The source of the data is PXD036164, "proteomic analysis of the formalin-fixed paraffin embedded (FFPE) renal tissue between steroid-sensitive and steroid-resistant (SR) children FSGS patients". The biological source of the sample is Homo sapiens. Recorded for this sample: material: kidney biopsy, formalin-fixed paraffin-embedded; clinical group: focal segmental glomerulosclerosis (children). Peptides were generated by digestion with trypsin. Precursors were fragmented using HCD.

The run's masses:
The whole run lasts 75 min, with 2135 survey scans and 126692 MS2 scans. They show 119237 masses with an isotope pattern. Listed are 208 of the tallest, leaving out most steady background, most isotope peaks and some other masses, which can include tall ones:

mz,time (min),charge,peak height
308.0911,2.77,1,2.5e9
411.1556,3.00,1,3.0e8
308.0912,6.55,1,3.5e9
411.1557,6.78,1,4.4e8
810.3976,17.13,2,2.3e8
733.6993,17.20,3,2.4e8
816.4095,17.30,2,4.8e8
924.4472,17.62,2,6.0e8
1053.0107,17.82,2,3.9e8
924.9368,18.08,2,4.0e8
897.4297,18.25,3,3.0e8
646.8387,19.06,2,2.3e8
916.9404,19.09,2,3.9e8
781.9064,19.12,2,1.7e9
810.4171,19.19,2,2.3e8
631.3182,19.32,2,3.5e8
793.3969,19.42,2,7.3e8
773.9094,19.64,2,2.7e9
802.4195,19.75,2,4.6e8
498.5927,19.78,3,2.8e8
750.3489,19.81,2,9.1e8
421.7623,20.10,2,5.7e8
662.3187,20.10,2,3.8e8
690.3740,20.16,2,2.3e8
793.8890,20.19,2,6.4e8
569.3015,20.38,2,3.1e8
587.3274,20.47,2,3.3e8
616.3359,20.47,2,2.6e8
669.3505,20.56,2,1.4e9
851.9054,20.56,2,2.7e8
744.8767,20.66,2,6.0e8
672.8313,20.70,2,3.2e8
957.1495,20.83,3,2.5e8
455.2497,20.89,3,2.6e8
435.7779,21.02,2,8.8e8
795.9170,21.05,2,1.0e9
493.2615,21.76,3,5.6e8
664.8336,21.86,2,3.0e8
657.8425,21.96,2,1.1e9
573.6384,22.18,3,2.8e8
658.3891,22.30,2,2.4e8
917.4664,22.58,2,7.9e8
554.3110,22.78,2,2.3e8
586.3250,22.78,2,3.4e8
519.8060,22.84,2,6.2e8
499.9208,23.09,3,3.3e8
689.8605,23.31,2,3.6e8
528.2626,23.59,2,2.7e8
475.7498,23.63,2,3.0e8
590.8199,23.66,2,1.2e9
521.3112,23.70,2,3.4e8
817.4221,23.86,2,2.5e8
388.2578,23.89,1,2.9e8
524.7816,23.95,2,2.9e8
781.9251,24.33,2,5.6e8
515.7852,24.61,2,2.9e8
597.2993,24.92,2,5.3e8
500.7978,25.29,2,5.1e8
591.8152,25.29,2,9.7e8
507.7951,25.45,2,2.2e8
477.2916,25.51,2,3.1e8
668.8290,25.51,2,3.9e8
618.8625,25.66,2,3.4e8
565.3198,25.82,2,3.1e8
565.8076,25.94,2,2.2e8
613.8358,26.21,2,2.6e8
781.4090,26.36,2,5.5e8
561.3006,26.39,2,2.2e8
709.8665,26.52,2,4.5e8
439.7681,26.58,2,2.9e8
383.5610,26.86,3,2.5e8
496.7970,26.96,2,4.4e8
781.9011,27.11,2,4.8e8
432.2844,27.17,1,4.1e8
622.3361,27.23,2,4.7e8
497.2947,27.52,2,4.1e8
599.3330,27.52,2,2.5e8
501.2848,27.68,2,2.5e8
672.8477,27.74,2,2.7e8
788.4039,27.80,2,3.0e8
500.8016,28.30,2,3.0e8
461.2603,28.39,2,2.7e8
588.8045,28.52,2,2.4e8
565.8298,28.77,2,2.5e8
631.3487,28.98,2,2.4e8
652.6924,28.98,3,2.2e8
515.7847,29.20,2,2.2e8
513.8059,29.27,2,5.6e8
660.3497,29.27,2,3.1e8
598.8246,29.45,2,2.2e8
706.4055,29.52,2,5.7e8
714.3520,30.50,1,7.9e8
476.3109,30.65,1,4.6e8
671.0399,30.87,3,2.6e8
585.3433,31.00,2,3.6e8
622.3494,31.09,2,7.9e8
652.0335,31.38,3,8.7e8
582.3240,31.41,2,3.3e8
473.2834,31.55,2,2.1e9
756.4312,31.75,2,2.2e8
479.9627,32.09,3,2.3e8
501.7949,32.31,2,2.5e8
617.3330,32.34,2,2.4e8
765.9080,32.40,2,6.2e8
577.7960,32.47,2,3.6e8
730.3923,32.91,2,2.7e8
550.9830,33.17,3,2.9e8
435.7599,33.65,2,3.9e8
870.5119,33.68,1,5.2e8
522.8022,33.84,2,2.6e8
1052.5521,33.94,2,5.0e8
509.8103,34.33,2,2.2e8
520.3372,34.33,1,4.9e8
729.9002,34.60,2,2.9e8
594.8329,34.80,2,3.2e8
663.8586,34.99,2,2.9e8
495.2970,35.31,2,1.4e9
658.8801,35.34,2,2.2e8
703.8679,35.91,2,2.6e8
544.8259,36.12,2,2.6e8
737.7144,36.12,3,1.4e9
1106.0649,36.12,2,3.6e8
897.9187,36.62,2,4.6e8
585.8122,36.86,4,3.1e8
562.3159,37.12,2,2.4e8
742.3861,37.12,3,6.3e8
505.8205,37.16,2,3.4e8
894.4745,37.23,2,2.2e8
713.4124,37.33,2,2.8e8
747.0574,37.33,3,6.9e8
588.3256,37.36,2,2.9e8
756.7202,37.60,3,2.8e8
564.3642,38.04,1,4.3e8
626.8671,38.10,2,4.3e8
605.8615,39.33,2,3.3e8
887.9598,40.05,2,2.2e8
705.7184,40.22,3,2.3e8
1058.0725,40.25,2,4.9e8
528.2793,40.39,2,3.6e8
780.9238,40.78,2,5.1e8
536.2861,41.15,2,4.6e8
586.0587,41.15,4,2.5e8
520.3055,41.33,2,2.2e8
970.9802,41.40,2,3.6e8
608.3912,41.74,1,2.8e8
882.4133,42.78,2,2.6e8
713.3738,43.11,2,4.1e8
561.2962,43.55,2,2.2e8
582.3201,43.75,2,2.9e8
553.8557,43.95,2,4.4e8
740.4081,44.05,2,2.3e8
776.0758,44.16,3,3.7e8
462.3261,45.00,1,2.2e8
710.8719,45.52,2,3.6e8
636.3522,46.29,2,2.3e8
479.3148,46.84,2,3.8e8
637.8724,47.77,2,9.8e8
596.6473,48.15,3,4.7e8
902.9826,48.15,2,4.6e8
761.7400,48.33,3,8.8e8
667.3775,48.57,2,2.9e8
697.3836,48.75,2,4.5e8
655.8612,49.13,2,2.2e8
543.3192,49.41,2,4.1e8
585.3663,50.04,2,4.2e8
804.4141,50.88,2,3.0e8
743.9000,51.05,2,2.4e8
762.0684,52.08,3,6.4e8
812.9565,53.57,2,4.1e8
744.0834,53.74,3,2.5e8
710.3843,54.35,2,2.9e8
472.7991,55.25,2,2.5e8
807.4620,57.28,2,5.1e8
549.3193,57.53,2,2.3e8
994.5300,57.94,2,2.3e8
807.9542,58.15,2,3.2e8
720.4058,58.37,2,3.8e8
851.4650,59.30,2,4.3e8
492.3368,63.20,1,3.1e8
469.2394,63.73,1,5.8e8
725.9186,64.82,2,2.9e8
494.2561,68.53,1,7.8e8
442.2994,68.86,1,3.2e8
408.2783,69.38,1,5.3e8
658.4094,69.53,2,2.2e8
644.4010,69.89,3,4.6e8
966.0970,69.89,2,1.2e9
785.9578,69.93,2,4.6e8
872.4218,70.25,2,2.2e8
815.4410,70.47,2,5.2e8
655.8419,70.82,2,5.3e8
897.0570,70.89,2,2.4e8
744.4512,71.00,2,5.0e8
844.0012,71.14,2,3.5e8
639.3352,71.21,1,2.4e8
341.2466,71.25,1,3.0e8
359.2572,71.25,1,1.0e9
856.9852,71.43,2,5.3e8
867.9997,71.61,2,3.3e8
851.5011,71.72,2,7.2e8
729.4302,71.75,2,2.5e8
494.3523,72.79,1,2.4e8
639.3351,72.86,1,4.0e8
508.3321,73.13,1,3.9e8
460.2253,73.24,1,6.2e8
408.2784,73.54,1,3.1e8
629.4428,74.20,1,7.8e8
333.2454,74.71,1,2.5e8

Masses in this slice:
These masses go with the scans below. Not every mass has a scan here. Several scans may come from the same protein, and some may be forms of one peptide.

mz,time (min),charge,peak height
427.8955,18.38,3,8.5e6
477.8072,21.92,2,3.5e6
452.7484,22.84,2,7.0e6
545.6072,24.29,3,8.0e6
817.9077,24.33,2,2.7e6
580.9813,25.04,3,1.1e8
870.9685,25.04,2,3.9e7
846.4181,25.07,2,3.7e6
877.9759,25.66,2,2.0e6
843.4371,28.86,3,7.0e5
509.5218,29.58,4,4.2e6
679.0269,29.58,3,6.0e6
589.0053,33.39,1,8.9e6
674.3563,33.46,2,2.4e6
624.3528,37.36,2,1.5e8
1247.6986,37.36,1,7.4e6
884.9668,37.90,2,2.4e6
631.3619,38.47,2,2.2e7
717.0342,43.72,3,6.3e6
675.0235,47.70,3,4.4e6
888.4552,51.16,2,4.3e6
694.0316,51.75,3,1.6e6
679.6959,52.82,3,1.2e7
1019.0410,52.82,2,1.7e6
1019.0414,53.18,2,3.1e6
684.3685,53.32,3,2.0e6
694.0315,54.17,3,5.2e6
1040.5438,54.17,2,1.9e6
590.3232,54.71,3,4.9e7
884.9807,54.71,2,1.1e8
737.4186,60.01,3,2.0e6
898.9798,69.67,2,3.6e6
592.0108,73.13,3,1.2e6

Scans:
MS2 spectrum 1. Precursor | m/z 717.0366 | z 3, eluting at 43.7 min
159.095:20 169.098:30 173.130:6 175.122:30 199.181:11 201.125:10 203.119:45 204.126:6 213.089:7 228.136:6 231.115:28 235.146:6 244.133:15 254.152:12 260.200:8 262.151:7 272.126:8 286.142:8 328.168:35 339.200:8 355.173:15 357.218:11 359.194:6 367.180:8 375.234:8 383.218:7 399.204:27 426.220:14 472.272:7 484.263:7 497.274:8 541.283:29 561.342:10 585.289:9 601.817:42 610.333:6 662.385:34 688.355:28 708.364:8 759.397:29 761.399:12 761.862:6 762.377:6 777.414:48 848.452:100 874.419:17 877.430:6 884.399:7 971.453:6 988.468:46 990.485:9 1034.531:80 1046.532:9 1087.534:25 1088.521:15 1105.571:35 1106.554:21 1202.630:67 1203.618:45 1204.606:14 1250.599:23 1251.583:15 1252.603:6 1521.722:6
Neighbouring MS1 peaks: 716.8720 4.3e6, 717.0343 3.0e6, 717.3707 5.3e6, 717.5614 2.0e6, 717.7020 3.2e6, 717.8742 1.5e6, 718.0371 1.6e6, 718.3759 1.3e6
Peak annotations: y1 at 175.122, y3 at 383.218, y4 at 484.263, y5 at 541.283, y6 at 688.355, y7 at 759.397, y8 at 874.419, y9 at 988.468, y10 at 1087.534, y11 at 1250.599, y14 at 1521.722, b4 at 359.194, y9-17 at 971.453, b3-18 at 254.152, b5-18 at 497.274, internal GDV at 272.126, internal LGD at 286.142, internal LSK(+27.99) at 357.218
Best candidate: ASLSK(+27.99)LGDVYVNDAFGTAHR [highly likely]
From: Phosphoglycerate kinase 1 (PGK1, P00558) (or a close relative)

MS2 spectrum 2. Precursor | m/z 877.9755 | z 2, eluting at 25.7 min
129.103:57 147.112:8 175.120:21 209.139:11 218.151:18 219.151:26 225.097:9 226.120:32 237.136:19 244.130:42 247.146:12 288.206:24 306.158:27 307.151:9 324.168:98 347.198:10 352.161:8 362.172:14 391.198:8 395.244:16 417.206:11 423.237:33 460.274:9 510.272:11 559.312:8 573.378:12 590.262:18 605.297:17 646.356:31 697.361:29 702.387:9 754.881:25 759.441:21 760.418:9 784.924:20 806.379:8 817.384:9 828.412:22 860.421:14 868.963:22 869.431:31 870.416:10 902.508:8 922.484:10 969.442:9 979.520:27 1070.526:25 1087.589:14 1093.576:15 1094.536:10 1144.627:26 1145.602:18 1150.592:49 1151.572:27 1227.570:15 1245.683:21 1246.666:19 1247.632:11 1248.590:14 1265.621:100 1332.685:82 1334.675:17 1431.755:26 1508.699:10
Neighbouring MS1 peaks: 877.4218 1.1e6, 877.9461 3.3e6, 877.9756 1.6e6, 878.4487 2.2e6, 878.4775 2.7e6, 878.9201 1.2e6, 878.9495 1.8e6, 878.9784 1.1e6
Peak annotations: y1 at 147.112, y3 at 347.198, y4 at 460.274, y8 at 902.508, y11 at 1087.589, y12 at 1144.627, y13 at 1245.683, y14 at 1332.685, y15 at 1431.755, y16^2 at 784.924, b3 at 324.168, b4 at 423.237, b5 at 510.272, y1-18 at 129.103, b3-18 at 306.158, a4 at 395.244, parent-18^2 at 868.963
Best candidate: VSHVSTGGGASLELLE(+14.02)GK [about even]
From: Phosphoglycerate kinase 1 (PGK1, P00558) (or a close relative), if the peptide is right

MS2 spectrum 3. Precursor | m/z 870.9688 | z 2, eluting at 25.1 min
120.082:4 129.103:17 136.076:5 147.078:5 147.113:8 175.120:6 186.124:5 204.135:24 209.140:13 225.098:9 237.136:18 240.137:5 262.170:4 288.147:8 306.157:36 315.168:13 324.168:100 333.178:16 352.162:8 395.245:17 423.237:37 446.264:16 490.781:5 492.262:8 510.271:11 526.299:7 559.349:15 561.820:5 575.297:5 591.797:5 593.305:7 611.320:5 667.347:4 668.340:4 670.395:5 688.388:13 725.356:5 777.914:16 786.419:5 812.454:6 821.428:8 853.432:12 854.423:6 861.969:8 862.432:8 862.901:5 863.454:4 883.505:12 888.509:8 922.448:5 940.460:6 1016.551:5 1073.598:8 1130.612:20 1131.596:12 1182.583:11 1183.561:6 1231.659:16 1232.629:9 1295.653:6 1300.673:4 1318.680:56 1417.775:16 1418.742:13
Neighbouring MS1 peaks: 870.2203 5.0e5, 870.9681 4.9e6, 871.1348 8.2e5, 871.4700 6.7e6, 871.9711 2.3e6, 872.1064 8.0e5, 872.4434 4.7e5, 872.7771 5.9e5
Peak annotations: y1 at 147.113, y2 at 204.135, y3 at 333.178, y4 at 446.264, y5 at 559.349, y6 at 688.388, y8 at 888.509, y11 at 1073.598, y12 at 1130.612, y13 at 1231.659, y14 at 1318.680, y15 at 1417.775, y16^2 at 777.914, y17^2 at 821.428, b3 at 324.168, b4 at 423.237, b5 at 510.271, b6 at 611.320, b7 at 668.340, b8 at 725.356, b10 at 853.432, b11 at 940.460, b13 at 1182.583, b13^2 at 591.797, b14 at 1295.653, y1-18 at 129.103, y2-18 at 186.124, y3-18 at 315.168, y14-18 at 1300.673, b3-18 at 306.157, b5-18 at 492.262, b6-18 at 593.305, b11-18 at 922.448, a4 at 395.245, parent-18^2 at 861.969, internal HV-28 at 209.140, internal SH at 225.098, internal HV at 237.136
Best candidate: VSHVSTGGGASLELLEGK [almost certain]
From: Phosphoglycerate kinase 1 (PGK1, P00558) (or a close relative)

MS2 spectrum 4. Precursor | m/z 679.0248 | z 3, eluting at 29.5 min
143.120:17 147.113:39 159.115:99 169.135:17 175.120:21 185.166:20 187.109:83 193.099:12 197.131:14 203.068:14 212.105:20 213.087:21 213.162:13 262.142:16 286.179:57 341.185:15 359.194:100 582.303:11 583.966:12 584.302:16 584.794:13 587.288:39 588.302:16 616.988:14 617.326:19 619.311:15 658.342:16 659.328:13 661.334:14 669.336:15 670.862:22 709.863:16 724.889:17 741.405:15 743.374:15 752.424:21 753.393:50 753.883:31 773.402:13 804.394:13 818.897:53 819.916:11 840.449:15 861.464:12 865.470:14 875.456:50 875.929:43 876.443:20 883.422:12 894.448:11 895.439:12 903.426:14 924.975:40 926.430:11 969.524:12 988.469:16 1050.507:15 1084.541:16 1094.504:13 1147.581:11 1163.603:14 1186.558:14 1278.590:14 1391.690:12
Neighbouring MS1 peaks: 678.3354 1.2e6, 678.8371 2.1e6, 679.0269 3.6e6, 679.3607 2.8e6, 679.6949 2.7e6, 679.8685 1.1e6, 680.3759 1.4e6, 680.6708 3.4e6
Peak annotations: y1 at 147.113, y2 at 262.142, y3 at 359.194, y5 at 587.288, y7 at 743.374, y11^2 at 584.794, y13^2 at 709.863, y14^2 at 753.393, y15^2 at 818.897, y16^2 at 875.456, y16^3 at 583.966, y17^2 at 924.975, y17^3 at 616.988, b2 at 187.109, b3 at 286.179, b6 at 617.326, b14^2 at 724.889, b15^2 at 773.402, y3-18 at 341.185, y6-17 at 669.336, a2 at 159.115, internal VP-28 at 169.135, internal VL-28 at 185.166, internal VP at 197.131, internal PD at 213.087, internal VL at 213.162, y16^3 isotope at 584.302
Best candidate: SVVLMSHLGRPDGVPMPDK [almost certain]
From: Phosphoglycerate kinase 1 (PGK1, P00558)

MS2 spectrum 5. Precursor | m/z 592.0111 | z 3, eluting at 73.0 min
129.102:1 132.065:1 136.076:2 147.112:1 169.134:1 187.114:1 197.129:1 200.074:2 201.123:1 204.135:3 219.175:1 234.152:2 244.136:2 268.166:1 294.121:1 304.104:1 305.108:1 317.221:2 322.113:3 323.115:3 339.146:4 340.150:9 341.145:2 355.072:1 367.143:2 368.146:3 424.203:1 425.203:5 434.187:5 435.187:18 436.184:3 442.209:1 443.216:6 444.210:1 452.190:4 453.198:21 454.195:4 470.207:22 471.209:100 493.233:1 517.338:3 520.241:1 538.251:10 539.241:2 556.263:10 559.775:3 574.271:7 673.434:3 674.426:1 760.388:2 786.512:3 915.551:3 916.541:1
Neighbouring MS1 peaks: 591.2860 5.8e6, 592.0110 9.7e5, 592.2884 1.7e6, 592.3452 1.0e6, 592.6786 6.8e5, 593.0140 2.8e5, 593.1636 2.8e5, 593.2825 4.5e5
Peak annotations: y1 at 147.112, y2 at 204.135, y3 at 317.221, y5 at 517.338, y6 at 673.434, y7 at 786.512, y8 at 915.551, b4 at 493.233, b7 at 760.388, y1-18 at 129.102, Y immonium at 136.076
Best candidate: YSLEPVAVELK(+27.99)SLLGK [about even]
From: Phosphoglycerate kinase 1 (PGK1, P00558), if the peptide is right

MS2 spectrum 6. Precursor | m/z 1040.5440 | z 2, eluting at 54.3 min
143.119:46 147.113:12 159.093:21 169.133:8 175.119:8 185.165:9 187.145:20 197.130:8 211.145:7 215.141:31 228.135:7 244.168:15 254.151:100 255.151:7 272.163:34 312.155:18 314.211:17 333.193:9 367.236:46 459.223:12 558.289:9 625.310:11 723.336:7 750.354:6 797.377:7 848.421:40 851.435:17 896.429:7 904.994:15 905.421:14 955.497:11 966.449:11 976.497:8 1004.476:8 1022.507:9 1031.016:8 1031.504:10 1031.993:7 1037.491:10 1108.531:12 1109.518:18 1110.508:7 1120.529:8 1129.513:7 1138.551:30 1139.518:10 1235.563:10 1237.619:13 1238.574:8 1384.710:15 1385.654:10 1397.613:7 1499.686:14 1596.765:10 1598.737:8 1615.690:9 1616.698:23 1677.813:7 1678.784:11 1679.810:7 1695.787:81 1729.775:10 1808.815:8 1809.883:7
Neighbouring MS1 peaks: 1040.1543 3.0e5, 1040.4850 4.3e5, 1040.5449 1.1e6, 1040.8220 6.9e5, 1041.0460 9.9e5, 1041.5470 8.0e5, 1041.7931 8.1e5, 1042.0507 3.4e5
Peak annotations: y1 at 147.113, y6 at 723.336, y7 at 851.435, y8 at 966.449, y9 at 1037.491, y10 at 1138.551, y11 at 1237.619, y12 at 1384.710, y13 at 1499.686, y13^2 at 750.354, y15^2 at 848.421, y17^2 at 955.497, b2 at 272.163, y10-18 at 1120.529, y15-18 at 1677.813, y15-17 at 1678.784, y16-17^2 at 896.429, b2-18 at 254.151, b3-18 at 367.236, a1 at 143.119, a2 at 244.168, internal PV-28 at 169.133, internal TL-28 at 187.145, internal PV at 197.130, internal LP at 211.145, internal TL at 215.141, internal PVD at 312.155
Best candidate: (+57.02)-ITLPVDFVTADKFDENAK [highly likely]
From: Phosphoglycerate kinase 1 (PGK1, P00558)

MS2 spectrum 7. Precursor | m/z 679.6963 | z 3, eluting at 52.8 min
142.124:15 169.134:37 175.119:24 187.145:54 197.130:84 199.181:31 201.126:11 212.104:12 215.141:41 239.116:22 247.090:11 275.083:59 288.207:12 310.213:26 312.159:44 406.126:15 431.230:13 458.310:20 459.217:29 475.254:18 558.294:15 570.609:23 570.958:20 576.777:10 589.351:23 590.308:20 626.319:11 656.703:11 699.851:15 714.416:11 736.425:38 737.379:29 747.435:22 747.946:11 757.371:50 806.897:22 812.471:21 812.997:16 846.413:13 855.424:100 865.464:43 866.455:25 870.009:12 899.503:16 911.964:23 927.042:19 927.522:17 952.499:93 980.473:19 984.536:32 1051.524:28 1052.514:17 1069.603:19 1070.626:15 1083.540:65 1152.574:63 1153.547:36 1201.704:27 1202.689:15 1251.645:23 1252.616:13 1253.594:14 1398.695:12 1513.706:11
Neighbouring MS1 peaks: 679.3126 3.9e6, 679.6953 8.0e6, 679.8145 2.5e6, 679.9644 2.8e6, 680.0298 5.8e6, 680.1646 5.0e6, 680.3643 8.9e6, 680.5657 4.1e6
Peak annotations: y4 at 475.254, y8 at 980.473, y9 at 1051.524, y10 at 1152.574, y10^2 at 576.777, y11 at 1251.645, y11^2 at 626.319, y12 at 1398.695, y12^2 at 699.851, y13 at 1513.706, y13^2 at 757.371, y14^2 at 806.897, y15^2 at 855.424, y16^2 at 911.964, b2 at 215.141, y2-17 at 201.126, y15-18^2 at 846.413, b2-18 at 197.130, b3-18 at 310.213, a2 at 187.145, internal PVD at 312.159, internal PVDFV at 558.294
Best candidate: ITLPVDFVTADKFDE(+14.02)NAK [more likely than not]; else ITLPVDFVTADKFDENAK(+14.02) [less likely]; else ITLPVDFVTADK(+14.02)FDENAK [less likely]
From: Phosphoglycerate kinase 1 (PGK1, P00558)

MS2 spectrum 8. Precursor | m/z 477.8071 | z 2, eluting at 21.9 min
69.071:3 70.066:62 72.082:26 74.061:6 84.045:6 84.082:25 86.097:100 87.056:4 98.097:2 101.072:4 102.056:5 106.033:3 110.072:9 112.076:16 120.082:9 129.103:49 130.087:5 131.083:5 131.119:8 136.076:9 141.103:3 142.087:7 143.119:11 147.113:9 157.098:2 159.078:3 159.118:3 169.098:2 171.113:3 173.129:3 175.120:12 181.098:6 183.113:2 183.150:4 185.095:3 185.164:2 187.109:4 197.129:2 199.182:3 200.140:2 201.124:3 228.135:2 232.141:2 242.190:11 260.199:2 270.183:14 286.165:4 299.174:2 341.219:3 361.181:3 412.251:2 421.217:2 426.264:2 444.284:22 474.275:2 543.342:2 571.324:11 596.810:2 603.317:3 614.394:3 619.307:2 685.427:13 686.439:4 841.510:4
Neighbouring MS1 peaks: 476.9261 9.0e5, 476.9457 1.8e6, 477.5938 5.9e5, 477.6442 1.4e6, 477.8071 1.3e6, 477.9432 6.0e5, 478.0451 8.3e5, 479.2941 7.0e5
Peak annotations: y1 at 147.113, y2 at 260.199, y4 at 444.284, y6 at 614.394, y7 at 685.427, b1 at 142.087, b2 at 270.183, b3 at 341.219, b4 at 412.251, y1-18 at 129.103, y1-17 at 130.087, a2 at 242.190, internal AV-28 at 143.119, internal PS-28 at 157.098, internal AV at 171.113, internal SI-28 at 173.129, internal SI-18 at 183.113, internal PS at 185.095, internal VP at 197.129, internal KA at 200.140, internal SI at 201.124, P immonium at 70.066, V immonium at 72.082, K-17 immonium at 84.082, L/I immonium at 86.097
Best candidate: (+27.99)-IKAAVPSIK [about even]; else IK(+27.99)AAVPSIK [less likely]
From: Phosphoglycerate kinase 1 (PGK1, P00558)

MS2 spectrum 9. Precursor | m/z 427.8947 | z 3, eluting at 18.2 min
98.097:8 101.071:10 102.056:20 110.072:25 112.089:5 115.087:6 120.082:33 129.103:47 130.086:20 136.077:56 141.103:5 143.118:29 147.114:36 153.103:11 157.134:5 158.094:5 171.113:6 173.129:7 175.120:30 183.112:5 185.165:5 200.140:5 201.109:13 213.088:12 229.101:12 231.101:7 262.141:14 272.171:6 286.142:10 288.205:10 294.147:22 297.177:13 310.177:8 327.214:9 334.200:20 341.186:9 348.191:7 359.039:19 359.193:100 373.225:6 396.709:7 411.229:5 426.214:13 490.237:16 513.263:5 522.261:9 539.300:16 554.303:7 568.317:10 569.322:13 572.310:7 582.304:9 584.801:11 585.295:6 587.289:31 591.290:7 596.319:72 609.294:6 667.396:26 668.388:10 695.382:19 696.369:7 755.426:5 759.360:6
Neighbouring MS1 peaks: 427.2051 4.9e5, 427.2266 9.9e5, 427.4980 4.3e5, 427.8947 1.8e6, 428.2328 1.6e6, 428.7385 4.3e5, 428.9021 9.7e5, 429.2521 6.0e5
Relative to scan 4, the neutral mass is about 753.39 Da lighter. Shared peaks include that scan's y1, y2, y3, y5 and y11^2. Shifted by that mass, divided by the ion's charge: that scan's b14^2 to 348.191 (b7^2 here).
Peak annotations: y1 at 147.114, y2 at 262.141, y3 at 359.193, y4 at 490.237, y5 at 587.289, y5^2 at 294.147, y11^2 at 584.801, b2 at 171.113, b3 at 327.214, b5 at 539.300, b6 at 596.319, b7 at 695.382, b7^2 at 348.191, y1-18 at 129.103, y1-17 at 130.086, y3-18 at 341.186, b2-18 at 153.103, b5-17 at 522.261, a2 at 143.118, a7 at 667.396, internal PM-28 at 201.109, internal PD at 213.088, internal PM at 229.101, internal GRPD at 426.214
Best candidate: LGRPDGVPMPDK [almost certain]
From: Phosphoglycerate kinase 1 (PGK1, P00558) (or a close relative)

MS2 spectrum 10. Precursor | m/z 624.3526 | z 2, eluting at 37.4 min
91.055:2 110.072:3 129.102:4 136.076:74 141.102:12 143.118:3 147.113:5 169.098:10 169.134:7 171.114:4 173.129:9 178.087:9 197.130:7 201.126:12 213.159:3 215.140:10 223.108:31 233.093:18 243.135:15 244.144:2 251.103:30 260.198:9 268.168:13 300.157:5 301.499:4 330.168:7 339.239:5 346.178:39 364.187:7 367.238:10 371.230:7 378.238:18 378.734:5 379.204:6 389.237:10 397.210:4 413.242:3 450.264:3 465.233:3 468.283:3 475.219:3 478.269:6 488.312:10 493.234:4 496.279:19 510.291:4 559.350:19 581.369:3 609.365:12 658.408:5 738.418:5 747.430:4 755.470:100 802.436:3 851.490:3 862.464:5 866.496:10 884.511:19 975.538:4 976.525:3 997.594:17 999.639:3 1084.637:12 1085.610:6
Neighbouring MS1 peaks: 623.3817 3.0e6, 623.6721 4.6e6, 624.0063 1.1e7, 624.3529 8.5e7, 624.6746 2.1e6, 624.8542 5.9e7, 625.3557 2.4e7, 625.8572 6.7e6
Peak annotations: y1 at 147.113, y2 at 260.198, y3 at 389.237, y4 at 488.312, y5 at 559.350, y6 at 658.408, y7 at 755.470, y7^2 at 378.238, y8 at 884.511, y9 at 997.594, y10 at 1084.637, b2 at 251.103, b3 at 364.187, b4 at 493.234, y1-18 at 129.102, y3-18 at 371.230, y8-18 at 866.496, b2-18 at 233.093, b3-18 at 346.178, b4-18 at 475.219, a2 at 223.108, a4 at 465.233, internal VA-28 at 143.118, internal PV-28 at 169.134, internal VA at 171.114, internal SL-28 at 173.129, internal PV at 197.130, internal SL at 201.126, internal LE-28 at 215.140, internal LE at 243.135, internal PVA at 268.168, internal AVE at 300.157, internal SLE at 330.168, internal PVAV at 367.238, internal EPVA at 397.210, internal AVEL at 413.242, internal PVAVE at 496.279, internal PVAVEL at 609.365, Y immonium at 136.076
Best candidate: YSLEPVAVELK [almost certain]
From: Phosphoglycerate kinase 1 (PGK1, P00558)

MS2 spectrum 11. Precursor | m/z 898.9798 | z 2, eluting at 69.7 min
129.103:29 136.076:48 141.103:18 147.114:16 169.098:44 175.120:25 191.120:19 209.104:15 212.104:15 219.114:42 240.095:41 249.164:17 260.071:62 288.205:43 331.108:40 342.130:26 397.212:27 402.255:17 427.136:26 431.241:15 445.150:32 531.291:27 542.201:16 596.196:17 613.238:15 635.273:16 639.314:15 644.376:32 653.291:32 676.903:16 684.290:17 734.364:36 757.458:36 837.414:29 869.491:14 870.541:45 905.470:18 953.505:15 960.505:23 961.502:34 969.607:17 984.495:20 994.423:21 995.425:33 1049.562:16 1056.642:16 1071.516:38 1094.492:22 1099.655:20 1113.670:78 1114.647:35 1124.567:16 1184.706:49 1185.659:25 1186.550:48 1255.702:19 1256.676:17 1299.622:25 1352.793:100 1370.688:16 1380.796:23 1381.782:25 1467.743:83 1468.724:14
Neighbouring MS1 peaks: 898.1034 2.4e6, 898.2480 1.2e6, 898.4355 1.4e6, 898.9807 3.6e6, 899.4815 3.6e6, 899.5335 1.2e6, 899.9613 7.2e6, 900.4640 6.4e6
Peak annotations: y1 at 175.120, y2 at 288.205, y4 at 531.291, y5 at 644.376, y6 at 757.458, y7 at 870.541, y8 at 969.607, y9 at 1056.642, y10 at 1113.670, y11 at 1184.706, y13 at 1352.793, y13^2 at 676.903, b2 at 260.071, b3 at 331.108, b4 at 445.150, b5 at 542.201, b6 at 613.238, b7 at 684.290, b4-18 at 427.136
Best candidate: (+27.99)-AC(+57.02)ANPAAGSVILLENLR [highly likely]
From: Phosphoglycerate kinase 1 (PGK1, P00558)

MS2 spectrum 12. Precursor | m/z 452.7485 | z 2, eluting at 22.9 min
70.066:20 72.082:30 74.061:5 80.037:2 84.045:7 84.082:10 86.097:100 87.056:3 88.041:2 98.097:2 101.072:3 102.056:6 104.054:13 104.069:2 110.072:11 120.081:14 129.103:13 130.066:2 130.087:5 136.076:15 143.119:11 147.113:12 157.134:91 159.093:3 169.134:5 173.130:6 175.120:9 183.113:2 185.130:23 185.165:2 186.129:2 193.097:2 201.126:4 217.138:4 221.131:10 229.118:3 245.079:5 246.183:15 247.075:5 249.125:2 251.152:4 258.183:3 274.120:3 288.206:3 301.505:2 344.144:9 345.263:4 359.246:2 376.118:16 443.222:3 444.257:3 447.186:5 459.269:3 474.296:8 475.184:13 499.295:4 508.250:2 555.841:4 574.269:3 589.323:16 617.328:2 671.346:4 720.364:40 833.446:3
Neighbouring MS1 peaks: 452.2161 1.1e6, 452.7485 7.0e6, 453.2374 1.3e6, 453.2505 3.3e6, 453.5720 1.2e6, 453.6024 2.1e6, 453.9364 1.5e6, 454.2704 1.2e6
Peak annotations: y1 at 147.113, y2 at 246.183, y4 at 474.296, y5 at 589.323, y6 at 720.364, y7 at 833.446, b2 at 185.130, y1-18 at 129.103, y1-17 at 130.087, a2 at 157.134, internal EV-28 at 201.126, internal EV at 229.118, internal DE at 245.079, internal MD at 247.075, internal MDE at 376.118, V immonium at 72.082, E-18 immonium at 84.045, K-17 immonium at 84.082, L/I immonium at 86.097, D immonium at 88.041, E immonium at 102.056, M immonium at 104.054
Best candidate: ALMDEVVK [almost certain]
From: Phosphoglycerate kinase 1 (PGK1, P00558)

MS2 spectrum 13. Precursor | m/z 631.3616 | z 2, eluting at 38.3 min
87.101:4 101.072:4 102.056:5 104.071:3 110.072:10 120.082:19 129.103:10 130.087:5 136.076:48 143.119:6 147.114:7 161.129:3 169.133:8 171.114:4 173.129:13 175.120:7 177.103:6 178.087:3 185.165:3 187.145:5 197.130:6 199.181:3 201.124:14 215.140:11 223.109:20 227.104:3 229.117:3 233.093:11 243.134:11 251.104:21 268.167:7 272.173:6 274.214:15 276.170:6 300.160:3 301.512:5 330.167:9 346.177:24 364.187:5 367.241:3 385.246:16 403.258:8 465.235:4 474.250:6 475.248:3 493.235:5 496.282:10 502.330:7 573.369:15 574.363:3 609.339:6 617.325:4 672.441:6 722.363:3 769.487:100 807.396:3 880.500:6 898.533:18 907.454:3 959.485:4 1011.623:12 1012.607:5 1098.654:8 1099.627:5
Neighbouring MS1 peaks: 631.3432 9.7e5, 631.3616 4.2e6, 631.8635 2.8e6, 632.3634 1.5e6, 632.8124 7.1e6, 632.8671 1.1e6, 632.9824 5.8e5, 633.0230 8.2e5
Peak annotations: y1 at 147.114, y3 at 403.258, y4 at 502.330, y5 at 573.369, y6 at 672.441, y7 at 769.487, y7^2 at 385.246, y8 at 898.533, y9 at 1011.623, y10 at 1098.654, b2 at 251.104, b3 at 364.187, b4 at 493.235, y1-18 at 129.103, y1-17 at 130.087, b2-18 at 233.093, b3-18 at 346.177, a2 at 223.109, internal VA-28 at 143.119, internal VA at 171.114, internal SL-28 at 173.129, internal PV at 197.130, internal SL at 201.124, internal LE-28 at 215.140, internal EP at 227.104, internal LE at 243.134, internal PVA at 268.167, internal SLE at 330.167, E immonium at 102.056, Y immonium at 136.076
Best candidate: YSLEPVAVE(+14.02)LK [less likely]; else YSLEPVAVELK(+14.02) [less likely]
From: Phosphoglycerate kinase 1 (PGK1, P00558), if the peptide is right

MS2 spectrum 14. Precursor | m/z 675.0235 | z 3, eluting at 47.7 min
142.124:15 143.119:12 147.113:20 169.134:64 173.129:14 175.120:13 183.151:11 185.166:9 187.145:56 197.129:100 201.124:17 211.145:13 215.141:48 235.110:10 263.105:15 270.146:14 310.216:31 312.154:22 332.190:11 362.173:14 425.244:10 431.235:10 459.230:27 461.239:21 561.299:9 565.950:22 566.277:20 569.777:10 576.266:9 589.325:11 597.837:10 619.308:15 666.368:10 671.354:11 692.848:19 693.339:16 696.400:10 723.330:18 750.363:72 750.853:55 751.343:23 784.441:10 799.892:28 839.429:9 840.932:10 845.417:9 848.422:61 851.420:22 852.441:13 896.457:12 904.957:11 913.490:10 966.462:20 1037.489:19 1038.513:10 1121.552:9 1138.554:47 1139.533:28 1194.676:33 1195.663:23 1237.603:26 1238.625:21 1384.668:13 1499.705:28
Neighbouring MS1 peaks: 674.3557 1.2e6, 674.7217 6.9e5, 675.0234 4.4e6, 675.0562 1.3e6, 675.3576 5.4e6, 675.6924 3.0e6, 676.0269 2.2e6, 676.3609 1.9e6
Compared with scan 6, this peptide measures about 57.02 Da lighter. Shared peaks include scan 6's y7, y8, y9, y10, y11, y13, y13^2 and y15^2. Shifted by that mass: that scan's b2 to 215.141.
Peak annotations: y1 at 147.113, y3 at 332.190, y4 at 461.239, y5 at 576.266, y6 at 723.330, y6^2 at 362.173, y7 at 851.420, y8 at 966.462, y9 at 1037.489, y10 at 1138.554, y10^2 at 569.777, y11 at 1237.603, y11^2 at 619.308, y12 at 1384.668, y12^2 at 692.848, y13 at 1499.705, y13^2 at 750.363, y14^2 at 799.892, y15^2 at 848.422, y15^3 at 565.950, y16^2 at 904.957, b2 at 215.141, y2-17 at 201.124, y16-17^2 at 896.457, b2-18 at 197.129, b3-18 at 310.216, a2 at 187.145, internal LP-28 at 183.151, internal LP at 211.145, internal DF-28 at 235.110, internal DF at 263.105, internal LPVD at 425.244
Best candidate: ITLPVDFVTADKFDENAK [almost certain]
From: Phosphoglycerate kinase 1 (PGK1, P00558)

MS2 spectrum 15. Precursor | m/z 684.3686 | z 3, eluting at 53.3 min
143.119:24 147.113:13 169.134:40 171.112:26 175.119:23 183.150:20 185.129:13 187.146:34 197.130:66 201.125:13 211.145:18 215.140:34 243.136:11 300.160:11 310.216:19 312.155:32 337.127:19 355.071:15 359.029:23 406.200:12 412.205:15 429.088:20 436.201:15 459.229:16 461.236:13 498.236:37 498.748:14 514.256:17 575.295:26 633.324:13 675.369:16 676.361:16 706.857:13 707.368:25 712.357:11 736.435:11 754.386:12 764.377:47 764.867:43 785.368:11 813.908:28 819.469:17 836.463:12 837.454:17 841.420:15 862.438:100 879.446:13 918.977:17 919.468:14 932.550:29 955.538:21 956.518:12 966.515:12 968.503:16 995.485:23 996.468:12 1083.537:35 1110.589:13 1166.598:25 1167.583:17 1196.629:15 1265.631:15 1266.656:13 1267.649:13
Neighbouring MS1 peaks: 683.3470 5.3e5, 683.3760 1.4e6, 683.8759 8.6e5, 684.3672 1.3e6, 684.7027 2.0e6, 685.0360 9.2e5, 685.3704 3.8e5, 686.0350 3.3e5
Peak annotations: no ion series assigned
Best candidate: not identified

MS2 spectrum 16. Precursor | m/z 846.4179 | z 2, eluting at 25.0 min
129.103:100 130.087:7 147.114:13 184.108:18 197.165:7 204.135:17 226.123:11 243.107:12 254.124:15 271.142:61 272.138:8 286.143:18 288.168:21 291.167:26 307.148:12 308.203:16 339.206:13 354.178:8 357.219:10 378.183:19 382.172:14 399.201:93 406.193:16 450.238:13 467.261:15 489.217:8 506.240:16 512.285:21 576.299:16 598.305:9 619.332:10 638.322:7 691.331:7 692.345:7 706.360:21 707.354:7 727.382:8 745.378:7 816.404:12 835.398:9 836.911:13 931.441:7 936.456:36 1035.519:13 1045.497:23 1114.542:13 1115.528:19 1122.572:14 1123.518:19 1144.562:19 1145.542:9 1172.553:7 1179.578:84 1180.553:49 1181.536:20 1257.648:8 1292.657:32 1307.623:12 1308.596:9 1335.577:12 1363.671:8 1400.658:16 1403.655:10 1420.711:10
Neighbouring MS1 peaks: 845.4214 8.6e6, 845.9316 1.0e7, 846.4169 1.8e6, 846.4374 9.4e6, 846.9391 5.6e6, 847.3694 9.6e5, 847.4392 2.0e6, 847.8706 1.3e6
Peak annotations: y5 at 598.305, y6 at 745.378, y7 at 816.404, y8 at 931.441, y9 at 1045.497, y10 at 1144.562, y11 at 1307.623, b3 at 286.143, y6-18 at 727.382
Best candidate: LGDVYVNDAFGTAH(+57.02)R [less likely]
From: Phosphoglycerate kinase 1 (PGK1, P00558) (or a close relative), if the peptide is right

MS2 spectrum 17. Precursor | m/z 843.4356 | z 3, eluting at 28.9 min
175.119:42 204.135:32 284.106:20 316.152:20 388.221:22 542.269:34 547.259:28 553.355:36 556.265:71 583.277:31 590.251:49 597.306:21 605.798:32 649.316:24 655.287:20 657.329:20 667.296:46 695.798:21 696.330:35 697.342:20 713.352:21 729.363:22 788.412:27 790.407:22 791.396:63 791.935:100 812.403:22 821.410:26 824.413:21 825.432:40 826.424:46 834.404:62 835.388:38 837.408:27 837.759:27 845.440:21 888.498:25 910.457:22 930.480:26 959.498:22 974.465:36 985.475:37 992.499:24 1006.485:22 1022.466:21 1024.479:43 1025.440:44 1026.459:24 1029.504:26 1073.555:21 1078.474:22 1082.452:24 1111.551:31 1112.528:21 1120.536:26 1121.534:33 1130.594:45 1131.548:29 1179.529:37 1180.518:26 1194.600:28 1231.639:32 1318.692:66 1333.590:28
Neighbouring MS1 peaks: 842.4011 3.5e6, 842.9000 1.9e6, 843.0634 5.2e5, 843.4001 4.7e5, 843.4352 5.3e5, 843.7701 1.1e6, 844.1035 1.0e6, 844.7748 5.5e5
Peak annotations: y2 at 204.135, y8 at 888.498, y12 at 1130.594, y14 at 1318.692, b8 at 974.465, b9^2 at 556.265, b10^2 at 605.798, b11^2 at 649.316, b19^2 at 985.475, y3-17 at 316.152, b2-17 at 284.106, b9-18^2 at 547.259, parent-17^3 at 837.759
Best candidate: WNTEDK(+14.02)VSHVSTGGGASLELLEGK [less likely]; else WNTE(+14.02)DKVSHVSTGGGASLELLEGK [less likely]; else WNTED(+14.02)KVSHVSTGGGASLELLEGK [less likely]
From: Phosphoglycerate kinase 1 (PGK1, P00558) (or a close relative), if the peptide is right

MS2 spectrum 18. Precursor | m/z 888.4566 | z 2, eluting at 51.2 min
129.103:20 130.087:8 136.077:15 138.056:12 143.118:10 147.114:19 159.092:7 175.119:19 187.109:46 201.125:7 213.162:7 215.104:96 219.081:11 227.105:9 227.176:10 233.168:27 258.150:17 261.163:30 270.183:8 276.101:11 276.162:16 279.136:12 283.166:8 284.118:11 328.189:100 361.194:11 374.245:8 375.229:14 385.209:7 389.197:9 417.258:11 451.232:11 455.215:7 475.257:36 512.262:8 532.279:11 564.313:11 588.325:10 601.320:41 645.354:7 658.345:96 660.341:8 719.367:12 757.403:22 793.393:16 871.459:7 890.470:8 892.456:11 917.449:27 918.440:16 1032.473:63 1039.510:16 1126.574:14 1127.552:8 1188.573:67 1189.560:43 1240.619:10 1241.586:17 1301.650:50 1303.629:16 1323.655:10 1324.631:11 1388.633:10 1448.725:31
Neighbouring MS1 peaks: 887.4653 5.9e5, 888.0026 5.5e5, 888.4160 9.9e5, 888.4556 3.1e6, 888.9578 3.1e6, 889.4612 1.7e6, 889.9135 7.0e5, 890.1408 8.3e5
Peak annotations: y1 at 147.114, y3 at 375.229, y5 at 601.320, y6 at 658.345, y8 at 917.449, y9 at 1032.473, y10 at 1188.573, y11 at 1301.650, y12 at 1448.725, b2 at 215.104, b3 at 328.189, b4 at 475.257, y1-18 at 129.103, y1-17 at 130.087, y2-18 at 258.150, a2 at 187.109, internal VL at 213.162, internal PE at 227.105, internal LF-28 at 233.168, internal LF at 261.163, internal LK(+27.99) at 270.183, internal LFL at 374.245, internal LK(+27.99)D at 385.209, internal PEVE at 455.215, internal FLK(+27.99)D at 532.279
Best candidate: DVLFLK(+27.99)DC(+57.02)VGPEVEK [highly likely]
From: Phosphoglycerate kinase 1 (PGK1, P00558)

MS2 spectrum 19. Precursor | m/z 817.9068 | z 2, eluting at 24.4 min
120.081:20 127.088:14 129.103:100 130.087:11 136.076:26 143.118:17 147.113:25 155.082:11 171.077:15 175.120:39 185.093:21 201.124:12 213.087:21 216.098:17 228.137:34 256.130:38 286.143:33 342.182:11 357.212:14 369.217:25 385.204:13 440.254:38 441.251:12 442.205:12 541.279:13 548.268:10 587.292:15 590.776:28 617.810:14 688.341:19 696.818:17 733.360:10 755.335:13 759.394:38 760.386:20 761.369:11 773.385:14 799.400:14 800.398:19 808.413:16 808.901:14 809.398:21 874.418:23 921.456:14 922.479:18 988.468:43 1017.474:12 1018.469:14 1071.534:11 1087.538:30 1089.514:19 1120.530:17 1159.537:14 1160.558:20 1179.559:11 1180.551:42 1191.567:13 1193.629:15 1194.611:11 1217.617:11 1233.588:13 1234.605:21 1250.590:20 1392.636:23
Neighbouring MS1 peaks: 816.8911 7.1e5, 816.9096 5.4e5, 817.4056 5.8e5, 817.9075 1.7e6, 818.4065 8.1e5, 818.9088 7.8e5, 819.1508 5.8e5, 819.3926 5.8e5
Compared with scan 1, this peptide measures about 514.29 Da lighter. Recurring here: that scan's y1, y5, y6, y7, y8, y9, y10 and y11.
Peak annotations: y1 at 175.120, y5 at 541.279, y6 at 688.341, y7 at 759.394, y8 at 874.418, y9 at 988.468, y10 at 1087.538, y11 at 1250.590, b3 at 286.143, b4 at 385.204, b5 at 548.268, b7 at 761.369, y11-17 at 1233.588, a2 at 143.118, a4 at 357.212, parent-18^2 at 808.901, parent-17^2 at 809.398, F immonium at 120.081, Y immonium at 136.076
Best candidate: LGDVYVNDAFGTAHR [almost certain]
From: Phosphoglycerate kinase 1 (PGK1, P00558) (or a close relative)

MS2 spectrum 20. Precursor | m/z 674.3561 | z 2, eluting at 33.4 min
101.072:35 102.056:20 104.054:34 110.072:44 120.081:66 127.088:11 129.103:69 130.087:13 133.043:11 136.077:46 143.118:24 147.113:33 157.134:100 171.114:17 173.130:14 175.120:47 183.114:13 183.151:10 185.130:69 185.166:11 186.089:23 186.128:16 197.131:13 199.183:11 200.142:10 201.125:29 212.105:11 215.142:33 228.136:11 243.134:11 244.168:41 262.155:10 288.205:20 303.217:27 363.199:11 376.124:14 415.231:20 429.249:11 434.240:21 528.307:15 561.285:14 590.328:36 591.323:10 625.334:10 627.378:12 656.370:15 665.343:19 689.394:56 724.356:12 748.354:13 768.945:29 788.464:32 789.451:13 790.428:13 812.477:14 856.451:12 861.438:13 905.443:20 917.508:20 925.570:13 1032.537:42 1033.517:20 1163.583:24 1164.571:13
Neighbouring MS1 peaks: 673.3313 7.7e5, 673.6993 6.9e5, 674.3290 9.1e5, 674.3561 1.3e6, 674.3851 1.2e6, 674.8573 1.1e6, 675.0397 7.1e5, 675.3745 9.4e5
Relative to scan 12, this peptide measures about 443.22 Da heavier. Shared peaks include that scan's b2. Shifted by that mass: that scan's y1 to 590.328 (y5 here), y2 to 689.394 (y6 here), y4 to 917.508 (y8 here), y5 to 1032.537 (y9 here), y6 to 1163.583 (y10 here).
Peak annotations: y1 at 175.120, y2 at 262.155, y3 at 363.199, y4 at 434.240, y5 at 590.328, y6 at 689.394, y7 at 788.464, y8 at 917.508, y9 at 1032.537, y10 at 1163.583, b2 at 185.130, a2 at 157.134, parent-18^2 at 665.343, E immonium at 102.056, M immonium at 104.054
Best candidate: ALMDEVVK(+27.99)ATSR [highly likely]
From: Phosphoglycerate kinase 1 (PGK1, P00558)

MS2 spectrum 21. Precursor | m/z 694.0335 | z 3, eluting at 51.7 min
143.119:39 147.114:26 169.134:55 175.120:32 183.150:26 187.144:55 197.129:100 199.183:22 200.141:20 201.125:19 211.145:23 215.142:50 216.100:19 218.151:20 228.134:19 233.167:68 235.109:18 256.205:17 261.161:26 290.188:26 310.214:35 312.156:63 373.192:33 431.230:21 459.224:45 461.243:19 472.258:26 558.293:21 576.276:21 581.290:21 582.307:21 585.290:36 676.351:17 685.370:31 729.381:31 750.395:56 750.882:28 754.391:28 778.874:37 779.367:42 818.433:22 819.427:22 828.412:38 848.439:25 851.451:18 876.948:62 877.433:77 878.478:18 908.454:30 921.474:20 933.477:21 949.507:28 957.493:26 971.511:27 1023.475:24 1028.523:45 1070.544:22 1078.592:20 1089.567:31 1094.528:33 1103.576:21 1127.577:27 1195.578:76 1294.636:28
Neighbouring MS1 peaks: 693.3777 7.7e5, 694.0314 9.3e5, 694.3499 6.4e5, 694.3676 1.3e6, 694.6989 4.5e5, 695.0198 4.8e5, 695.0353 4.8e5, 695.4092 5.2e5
Against scan 14, this peptide measures about 57.03 Da heavier. The peaks in common include scan 14's b2, y1, y4 and y5. Shifted by that mass: that scan's y7 to 908.454, y8 to 1023.475, y9 to 1094.528, y10 to 1195.578, y11 to 1294.636.
Peak annotations: y1 at 147.114, y2 at 218.151, y4 at 461.243, y5 at 576.276, y7 at 908.454, y8 at 1023.475, y9 at 1094.528, y10 at 1195.578, y11 at 1294.636, y13^2 at 778.874, y14^2 at 828.412, y15^2 at 876.948, y16^2 at 933.477, b2 at 215.142, y2-18 at 200.141, y2-17 at 201.125, b2-18 at 197.129, b3-18 at 310.214, a2 at 187.144
Best candidate: ITLPVDFVTADK(+57.02)FDENAK [about even]; else ITLPVDFVTADKFD(+57.02)ENAK [less likely]
From: Phosphoglycerate kinase 1 (PGK1, P00558), if the peptide is right

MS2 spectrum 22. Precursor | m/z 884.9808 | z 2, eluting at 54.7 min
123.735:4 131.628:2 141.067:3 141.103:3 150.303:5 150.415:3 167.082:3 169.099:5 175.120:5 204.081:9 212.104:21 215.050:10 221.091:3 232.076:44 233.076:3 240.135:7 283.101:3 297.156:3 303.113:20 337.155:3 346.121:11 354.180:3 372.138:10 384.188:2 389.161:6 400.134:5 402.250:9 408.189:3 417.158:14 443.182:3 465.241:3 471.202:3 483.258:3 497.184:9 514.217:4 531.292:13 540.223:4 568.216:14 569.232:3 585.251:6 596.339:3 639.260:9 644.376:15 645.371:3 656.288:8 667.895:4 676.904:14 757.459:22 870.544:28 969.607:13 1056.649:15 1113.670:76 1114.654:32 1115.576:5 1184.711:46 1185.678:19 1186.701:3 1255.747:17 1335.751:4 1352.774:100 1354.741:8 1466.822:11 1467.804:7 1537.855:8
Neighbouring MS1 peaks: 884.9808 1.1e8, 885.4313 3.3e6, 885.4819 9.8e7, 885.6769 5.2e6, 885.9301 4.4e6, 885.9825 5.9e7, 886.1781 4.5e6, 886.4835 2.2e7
Compared with scan 11, this peptide measures about 28.00 Da lighter. The peaks in common include scan 11's y5, y6, y7, y8, y9, y10, y11 and y13^2. Moved by the same mass: scan 11's b2 to 232.076, b3 to 303.113, b4 to 417.158, b6 to 585.251, b7 to 656.288.
Peak annotations: y1 at 175.120, y3 at 402.250, y4 at 531.292, y5 at 644.376, y6 at 757.459, y7 at 870.544, y8 at 969.607, y9 at 1056.649, y10 at 1113.670, y11 at 1184.711, y12 at 1255.747, y13^2 at 676.904, y14 at 1466.822, y15 at 1537.855, b2 at 232.076, b3 at 303.113, b4 at 417.158, b5 at 514.217, b6 at 585.251, b7 at 656.288, y13-17 at 1335.751, y13-18^2 at 667.895, b4-17 at 400.134, b5-17 at 497.184, b6-17 at 568.216, b7-17 at 639.260, a2 at 204.081, a4 at 389.161, internal PA-28 at 141.103, internal PA at 169.099, internal NP at 212.104, internal PAA at 240.135, internal PAAG at 297.156, internal C(+57.02)AN at 346.121, internal ANPA at 354.180, internal PAAGS at 384.188, internal PAAGSV at 483.258
Best candidate: AC(+57.02)ANPAAGSVILLENLR [almost certain]
From: Phosphoglycerate kinase 1 (PGK1, P00558)

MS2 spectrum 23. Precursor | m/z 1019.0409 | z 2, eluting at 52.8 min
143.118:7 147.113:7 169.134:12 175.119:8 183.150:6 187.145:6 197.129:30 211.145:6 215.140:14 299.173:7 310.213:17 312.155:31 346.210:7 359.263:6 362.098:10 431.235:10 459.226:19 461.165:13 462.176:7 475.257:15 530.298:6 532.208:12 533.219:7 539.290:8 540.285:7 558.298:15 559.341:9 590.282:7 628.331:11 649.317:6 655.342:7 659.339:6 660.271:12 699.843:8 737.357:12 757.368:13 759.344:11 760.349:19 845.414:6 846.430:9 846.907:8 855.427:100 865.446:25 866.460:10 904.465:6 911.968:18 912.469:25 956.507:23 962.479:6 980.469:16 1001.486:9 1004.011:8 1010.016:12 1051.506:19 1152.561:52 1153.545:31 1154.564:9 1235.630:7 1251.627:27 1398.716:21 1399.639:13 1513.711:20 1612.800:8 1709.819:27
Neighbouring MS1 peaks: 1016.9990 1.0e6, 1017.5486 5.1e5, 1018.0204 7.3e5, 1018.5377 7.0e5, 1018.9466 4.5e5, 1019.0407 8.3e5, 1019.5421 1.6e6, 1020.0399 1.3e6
Relative to scan 14, this peptide measures about 14.02 Da heavier. Recurring here: that scan's b2. Moved by the same mass: scan 14's y3 to 346.210, y4 to 475.257, y5 to 590.282, y6 to 737.357, y7 to 865.446.
Peak annotations: y3 at 346.210, y4 at 475.257, y5 at 590.282, y6 at 737.357, y7 at 865.446, y8 at 980.469, y9 at 1051.506, y10 at 1152.561, y11 at 1251.627, y12 at 1398.716, y12^2 at 699.843, y13 at 1513.711, y13^2 at 757.368, y14 at 1612.800, y15 at 1709.819, y15^2 at 855.427, y16^2 at 911.968, y17^2 at 962.479, b2 at 215.140, b15^2 at 846.430, y1-18 at 143.118, y15-17^2 at 846.907, b2-18 at 197.129, b3-18 at 310.213, a2 at 187.145, parent-18^2 at 1010.016, internal LP-28 at 183.150, internal LP at 211.145, internal PVD at 312.155, internal PVDF at 459.226, internal PVDFV at 558.298, internal PVDFVT at 659.339, y16^2 isotope at 912.469
Best candidate: ITLPVDFVTADKFDENAK(+14.02) [about even]; else ITLPVDFVTADKFDE(+14.02)NAK [less likely]
From: Phosphoglycerate kinase 1 (PGK1, P00558), if the peptide is right

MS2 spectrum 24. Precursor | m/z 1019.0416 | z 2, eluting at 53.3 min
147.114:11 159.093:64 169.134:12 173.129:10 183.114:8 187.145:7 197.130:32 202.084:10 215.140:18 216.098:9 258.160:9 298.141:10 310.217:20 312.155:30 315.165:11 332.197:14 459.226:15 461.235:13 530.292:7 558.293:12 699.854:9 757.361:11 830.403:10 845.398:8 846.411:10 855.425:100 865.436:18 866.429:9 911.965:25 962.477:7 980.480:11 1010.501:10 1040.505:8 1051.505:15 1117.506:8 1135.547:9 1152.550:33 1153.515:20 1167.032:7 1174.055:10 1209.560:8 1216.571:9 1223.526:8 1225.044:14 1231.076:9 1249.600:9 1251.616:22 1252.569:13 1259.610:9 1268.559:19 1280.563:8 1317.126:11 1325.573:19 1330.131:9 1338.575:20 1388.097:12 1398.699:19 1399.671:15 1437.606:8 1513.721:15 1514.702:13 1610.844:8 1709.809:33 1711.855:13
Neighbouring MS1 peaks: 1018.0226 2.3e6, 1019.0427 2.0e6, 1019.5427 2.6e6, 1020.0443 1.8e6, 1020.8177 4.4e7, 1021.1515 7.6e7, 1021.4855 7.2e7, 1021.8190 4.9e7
Relative to scan 14, this peptide measures about 14.02 Da heavier. Shared peaks include that scan's b2, y1, y3 and y4. Moved by the same mass: that scan's y7 to 865.436, y8 to 980.480, y9 to 1051.505, y10 to 1152.550, y11 to 1251.616.
Peak annotations: y1 at 147.114, y3 at 332.197, y4 at 461.235, y7 at 865.436, y8 at 980.480, y9 at 1051.505, y10 at 1152.550, y11 at 1251.616, y12 at 1398.699, y12^2 at 699.854, y13 at 1513.721, y13^2 at 757.361, y15 at 1709.809, y15^2 at 855.425, y16^2 at 911.965, y17^2 at 962.477, b2 at 215.140, y3-17 at 315.165, y10-17 at 1135.547, y15-18^2 at 846.411, b2-18 at 197.130, b3-18 at 310.217, a2 at 187.145, parent-17^2 at 1010.501, internal PVD at 312.155, internal PVDF at 459.226, internal PVDFV at 558.293
Best candidate: ITLPVDFVTADK(+14.02)FDENAK [more likely than not]; else ITLPVDFVTADKFD(+14.02)ENAK [less likely]
From: Phosphoglycerate kinase 1 (PGK1, P00558)

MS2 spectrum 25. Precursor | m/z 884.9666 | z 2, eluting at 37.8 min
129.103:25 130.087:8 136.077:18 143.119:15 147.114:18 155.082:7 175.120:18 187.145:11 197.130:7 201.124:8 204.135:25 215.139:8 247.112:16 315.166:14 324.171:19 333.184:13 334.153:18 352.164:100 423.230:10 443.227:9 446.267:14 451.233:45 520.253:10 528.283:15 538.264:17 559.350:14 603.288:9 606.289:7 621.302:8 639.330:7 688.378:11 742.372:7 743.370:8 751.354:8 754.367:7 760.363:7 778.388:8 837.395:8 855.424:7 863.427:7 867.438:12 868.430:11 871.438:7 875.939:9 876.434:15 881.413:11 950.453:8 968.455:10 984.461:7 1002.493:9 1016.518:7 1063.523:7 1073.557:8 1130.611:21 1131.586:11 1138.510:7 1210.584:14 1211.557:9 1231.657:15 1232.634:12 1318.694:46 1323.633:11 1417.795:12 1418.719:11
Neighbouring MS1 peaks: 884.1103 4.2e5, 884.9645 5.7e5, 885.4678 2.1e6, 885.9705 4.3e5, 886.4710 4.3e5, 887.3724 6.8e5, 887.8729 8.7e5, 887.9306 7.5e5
Compared with scan 3, this peptide measures about 28.00 Da heavier. Recurring here: that scan's y1, y2, y3, y4, y5, y12, y13 and y14. Moved by the same mass: that scan's b3 to 352.164, b4 to 451.233, b5 to 538.264, b10 to 881.413, b11 to 968.455.
Peak annotations: y1 at 147.114, y2 at 204.135, y3 at 333.184, y4 at 446.267, y5 at 559.350, y12 at 1130.611, y13 at 1231.657, y14 at 1318.694, b3 at 352.164, b4 at 451.233, b5 at 538.264, b10 at 881.413, b11 at 968.455, b13 at 1210.584, y1-18 at 129.103, y1-17 at 130.087, y3-18 at 315.166, b3-18 at 334.153, b5-18 at 520.253, b6-18 at 621.302, b12-18 at 1063.523, b15-18 at 1418.719, a3 at 324.171, internal SL at 201.124
Best candidate: (+27.99)-VSHVSTGGGASLELLEGK [highly likely]
From: Phosphoglycerate kinase 1 (PGK1, P00558) (or a close relative)

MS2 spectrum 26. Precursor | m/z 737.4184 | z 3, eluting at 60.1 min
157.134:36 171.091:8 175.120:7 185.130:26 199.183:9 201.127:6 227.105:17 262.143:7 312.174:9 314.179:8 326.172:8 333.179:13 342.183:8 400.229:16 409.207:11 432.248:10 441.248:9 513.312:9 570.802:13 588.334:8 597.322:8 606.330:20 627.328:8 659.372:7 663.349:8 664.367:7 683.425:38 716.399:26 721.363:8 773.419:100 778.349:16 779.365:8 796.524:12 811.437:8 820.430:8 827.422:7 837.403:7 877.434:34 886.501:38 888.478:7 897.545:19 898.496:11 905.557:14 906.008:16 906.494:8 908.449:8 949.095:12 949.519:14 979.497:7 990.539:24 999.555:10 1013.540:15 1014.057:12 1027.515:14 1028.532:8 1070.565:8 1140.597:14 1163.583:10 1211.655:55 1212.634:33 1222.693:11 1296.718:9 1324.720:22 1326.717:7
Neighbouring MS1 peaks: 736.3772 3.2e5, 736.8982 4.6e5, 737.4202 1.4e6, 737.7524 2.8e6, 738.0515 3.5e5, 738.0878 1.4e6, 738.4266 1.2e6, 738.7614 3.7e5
Peak annotations: y2 at 262.143, y3 at 333.179, y4 at 432.248, y5 at 588.334, y6 at 659.372, y7 at 716.399, y8 at 773.419, y9 at 886.501, y19^2 at 1013.540, b2 at 185.130, b9 at 1027.515, b10 at 1140.597, b10^2 at 570.802, b11 at 1211.655, b11^2 at 606.330, b12 at 1324.720, b11-18^2 at 597.322, a2 at 157.134, internal PE at 227.105, internal PERPF at 627.328
Best candidate: ALESPERPFLAILGGAK(+27.99)VADK [highly likely]
From: Phosphoglycerate kinase 1 (PGK1, P00558)

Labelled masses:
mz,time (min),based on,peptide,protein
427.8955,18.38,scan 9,LGRPDGVPMPDK,PGK1 (or a close relative)
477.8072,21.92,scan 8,(+27.99)-IKAAVPSIK (site uncertain),PGK1
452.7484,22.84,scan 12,ALMDEVVK,PGK1
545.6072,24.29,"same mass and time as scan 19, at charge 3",LGDVYVNDAFGTAHR,PGK1 (or a close relative)
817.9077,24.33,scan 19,LGDVYVNDAFGTAHR,PGK1 (or a close relative)
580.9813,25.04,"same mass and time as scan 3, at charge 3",VSHVSTGGGASLELLEGK,PGK1 (or a close relative)
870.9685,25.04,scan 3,VSHVSTGGGASLELLEGK,PGK1 (or a close relative)
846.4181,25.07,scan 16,LGDVYVNDAFGTAH(+57.02)R (only a guess),"PGK1 (or a close relative), if the peptide is right"
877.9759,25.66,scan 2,VSHVSTGGGASLELLE(+14.02)GK (only a guess),"PGK1 (or a close relative), if the peptide is right"
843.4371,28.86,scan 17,WNTEDK(+14.02)VSHVSTGGGASLELLEGK (only a guess),"PGK1 (or a close relative), if the peptide is right"
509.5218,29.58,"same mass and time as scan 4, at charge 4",SVVLMSHLGRPDGVPMPDK,PGK1
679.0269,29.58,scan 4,SVVLMSHLGRPDGVPMPDK,PGK1
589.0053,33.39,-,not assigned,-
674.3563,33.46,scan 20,ALMDEVVK(+27.99)ATSR,PGK1
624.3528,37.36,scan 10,YSLEPVAVELK,PGK1
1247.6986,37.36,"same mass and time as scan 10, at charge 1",YSLEPVAVELK,PGK1
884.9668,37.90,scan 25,(+27.99)-VSHVSTGGGASLELLEGK,PGK1 (or a close relative)
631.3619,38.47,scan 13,YSLEPVAVE(+14.02)LK (only a guess),"PGK1, if the peptide is right"
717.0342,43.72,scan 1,ASLSK(+27.99)LGDVYVNDAFGTAHR,PGK1 (or a close relative)
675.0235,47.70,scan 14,ITLPVDFVTADKFDENAK,PGK1
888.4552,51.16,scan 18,DVLFLK(+27.99)DC(+57.02)VGPEVEK,PGK1
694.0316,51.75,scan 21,ITLPVDFVTADK(+57.02)FDENAK (uncertain),"PGK1, if the peptide is right"
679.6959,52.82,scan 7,ITLPVDFVTADKFDE(+14.02)NAK (site uncertain),PGK1
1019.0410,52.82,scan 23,ITLPVDFVTADKFDENAK(+14.02) (uncertain),"PGK1, if the peptide is right"
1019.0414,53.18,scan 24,ITLPVDFVTADK(+14.02)FDENAK (site uncertain),PGK1
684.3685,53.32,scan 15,not assigned,-
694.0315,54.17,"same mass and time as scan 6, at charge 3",(+57.02)-ITLPVDFVTADKFDENAK,PGK1
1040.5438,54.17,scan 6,(+57.02)-ITLPVDFVTADKFDENAK,PGK1
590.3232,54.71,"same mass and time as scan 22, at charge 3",AC(+57.02)ANPAAGSVILLENLR,PGK1
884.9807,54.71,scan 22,AC(+57.02)ANPAAGSVILLENLR,PGK1
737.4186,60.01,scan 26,ALESPERPFLAILGGAK(+27.99)VADK,PGK1
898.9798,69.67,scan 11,(+27.99)-AC(+57.02)ANPAAGSVILLENLR,PGK1
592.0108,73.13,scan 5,YSLEPVAVELK(+27.99)SLLGK (only a guess),"PGK1, if the peptide is right"

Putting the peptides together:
- Scans 1, 3, 4, 6, 7, 8, 9, 10, 11, 12, 14, 18, 19, 20, 22, 24, 25 and 26: 13 peptides of Phosphoglycerate kinase 1 (PGK1, P00558). These scans cover residues 40-48, 57-86, 92-123, 152-171, 200-220, 280-297, 354-365 and 389-406 of its 417 residues. 4 of the peptides could also come from a close relative. Scans 2, 5, 13, 16, 17, 21 and 23 may belong here too.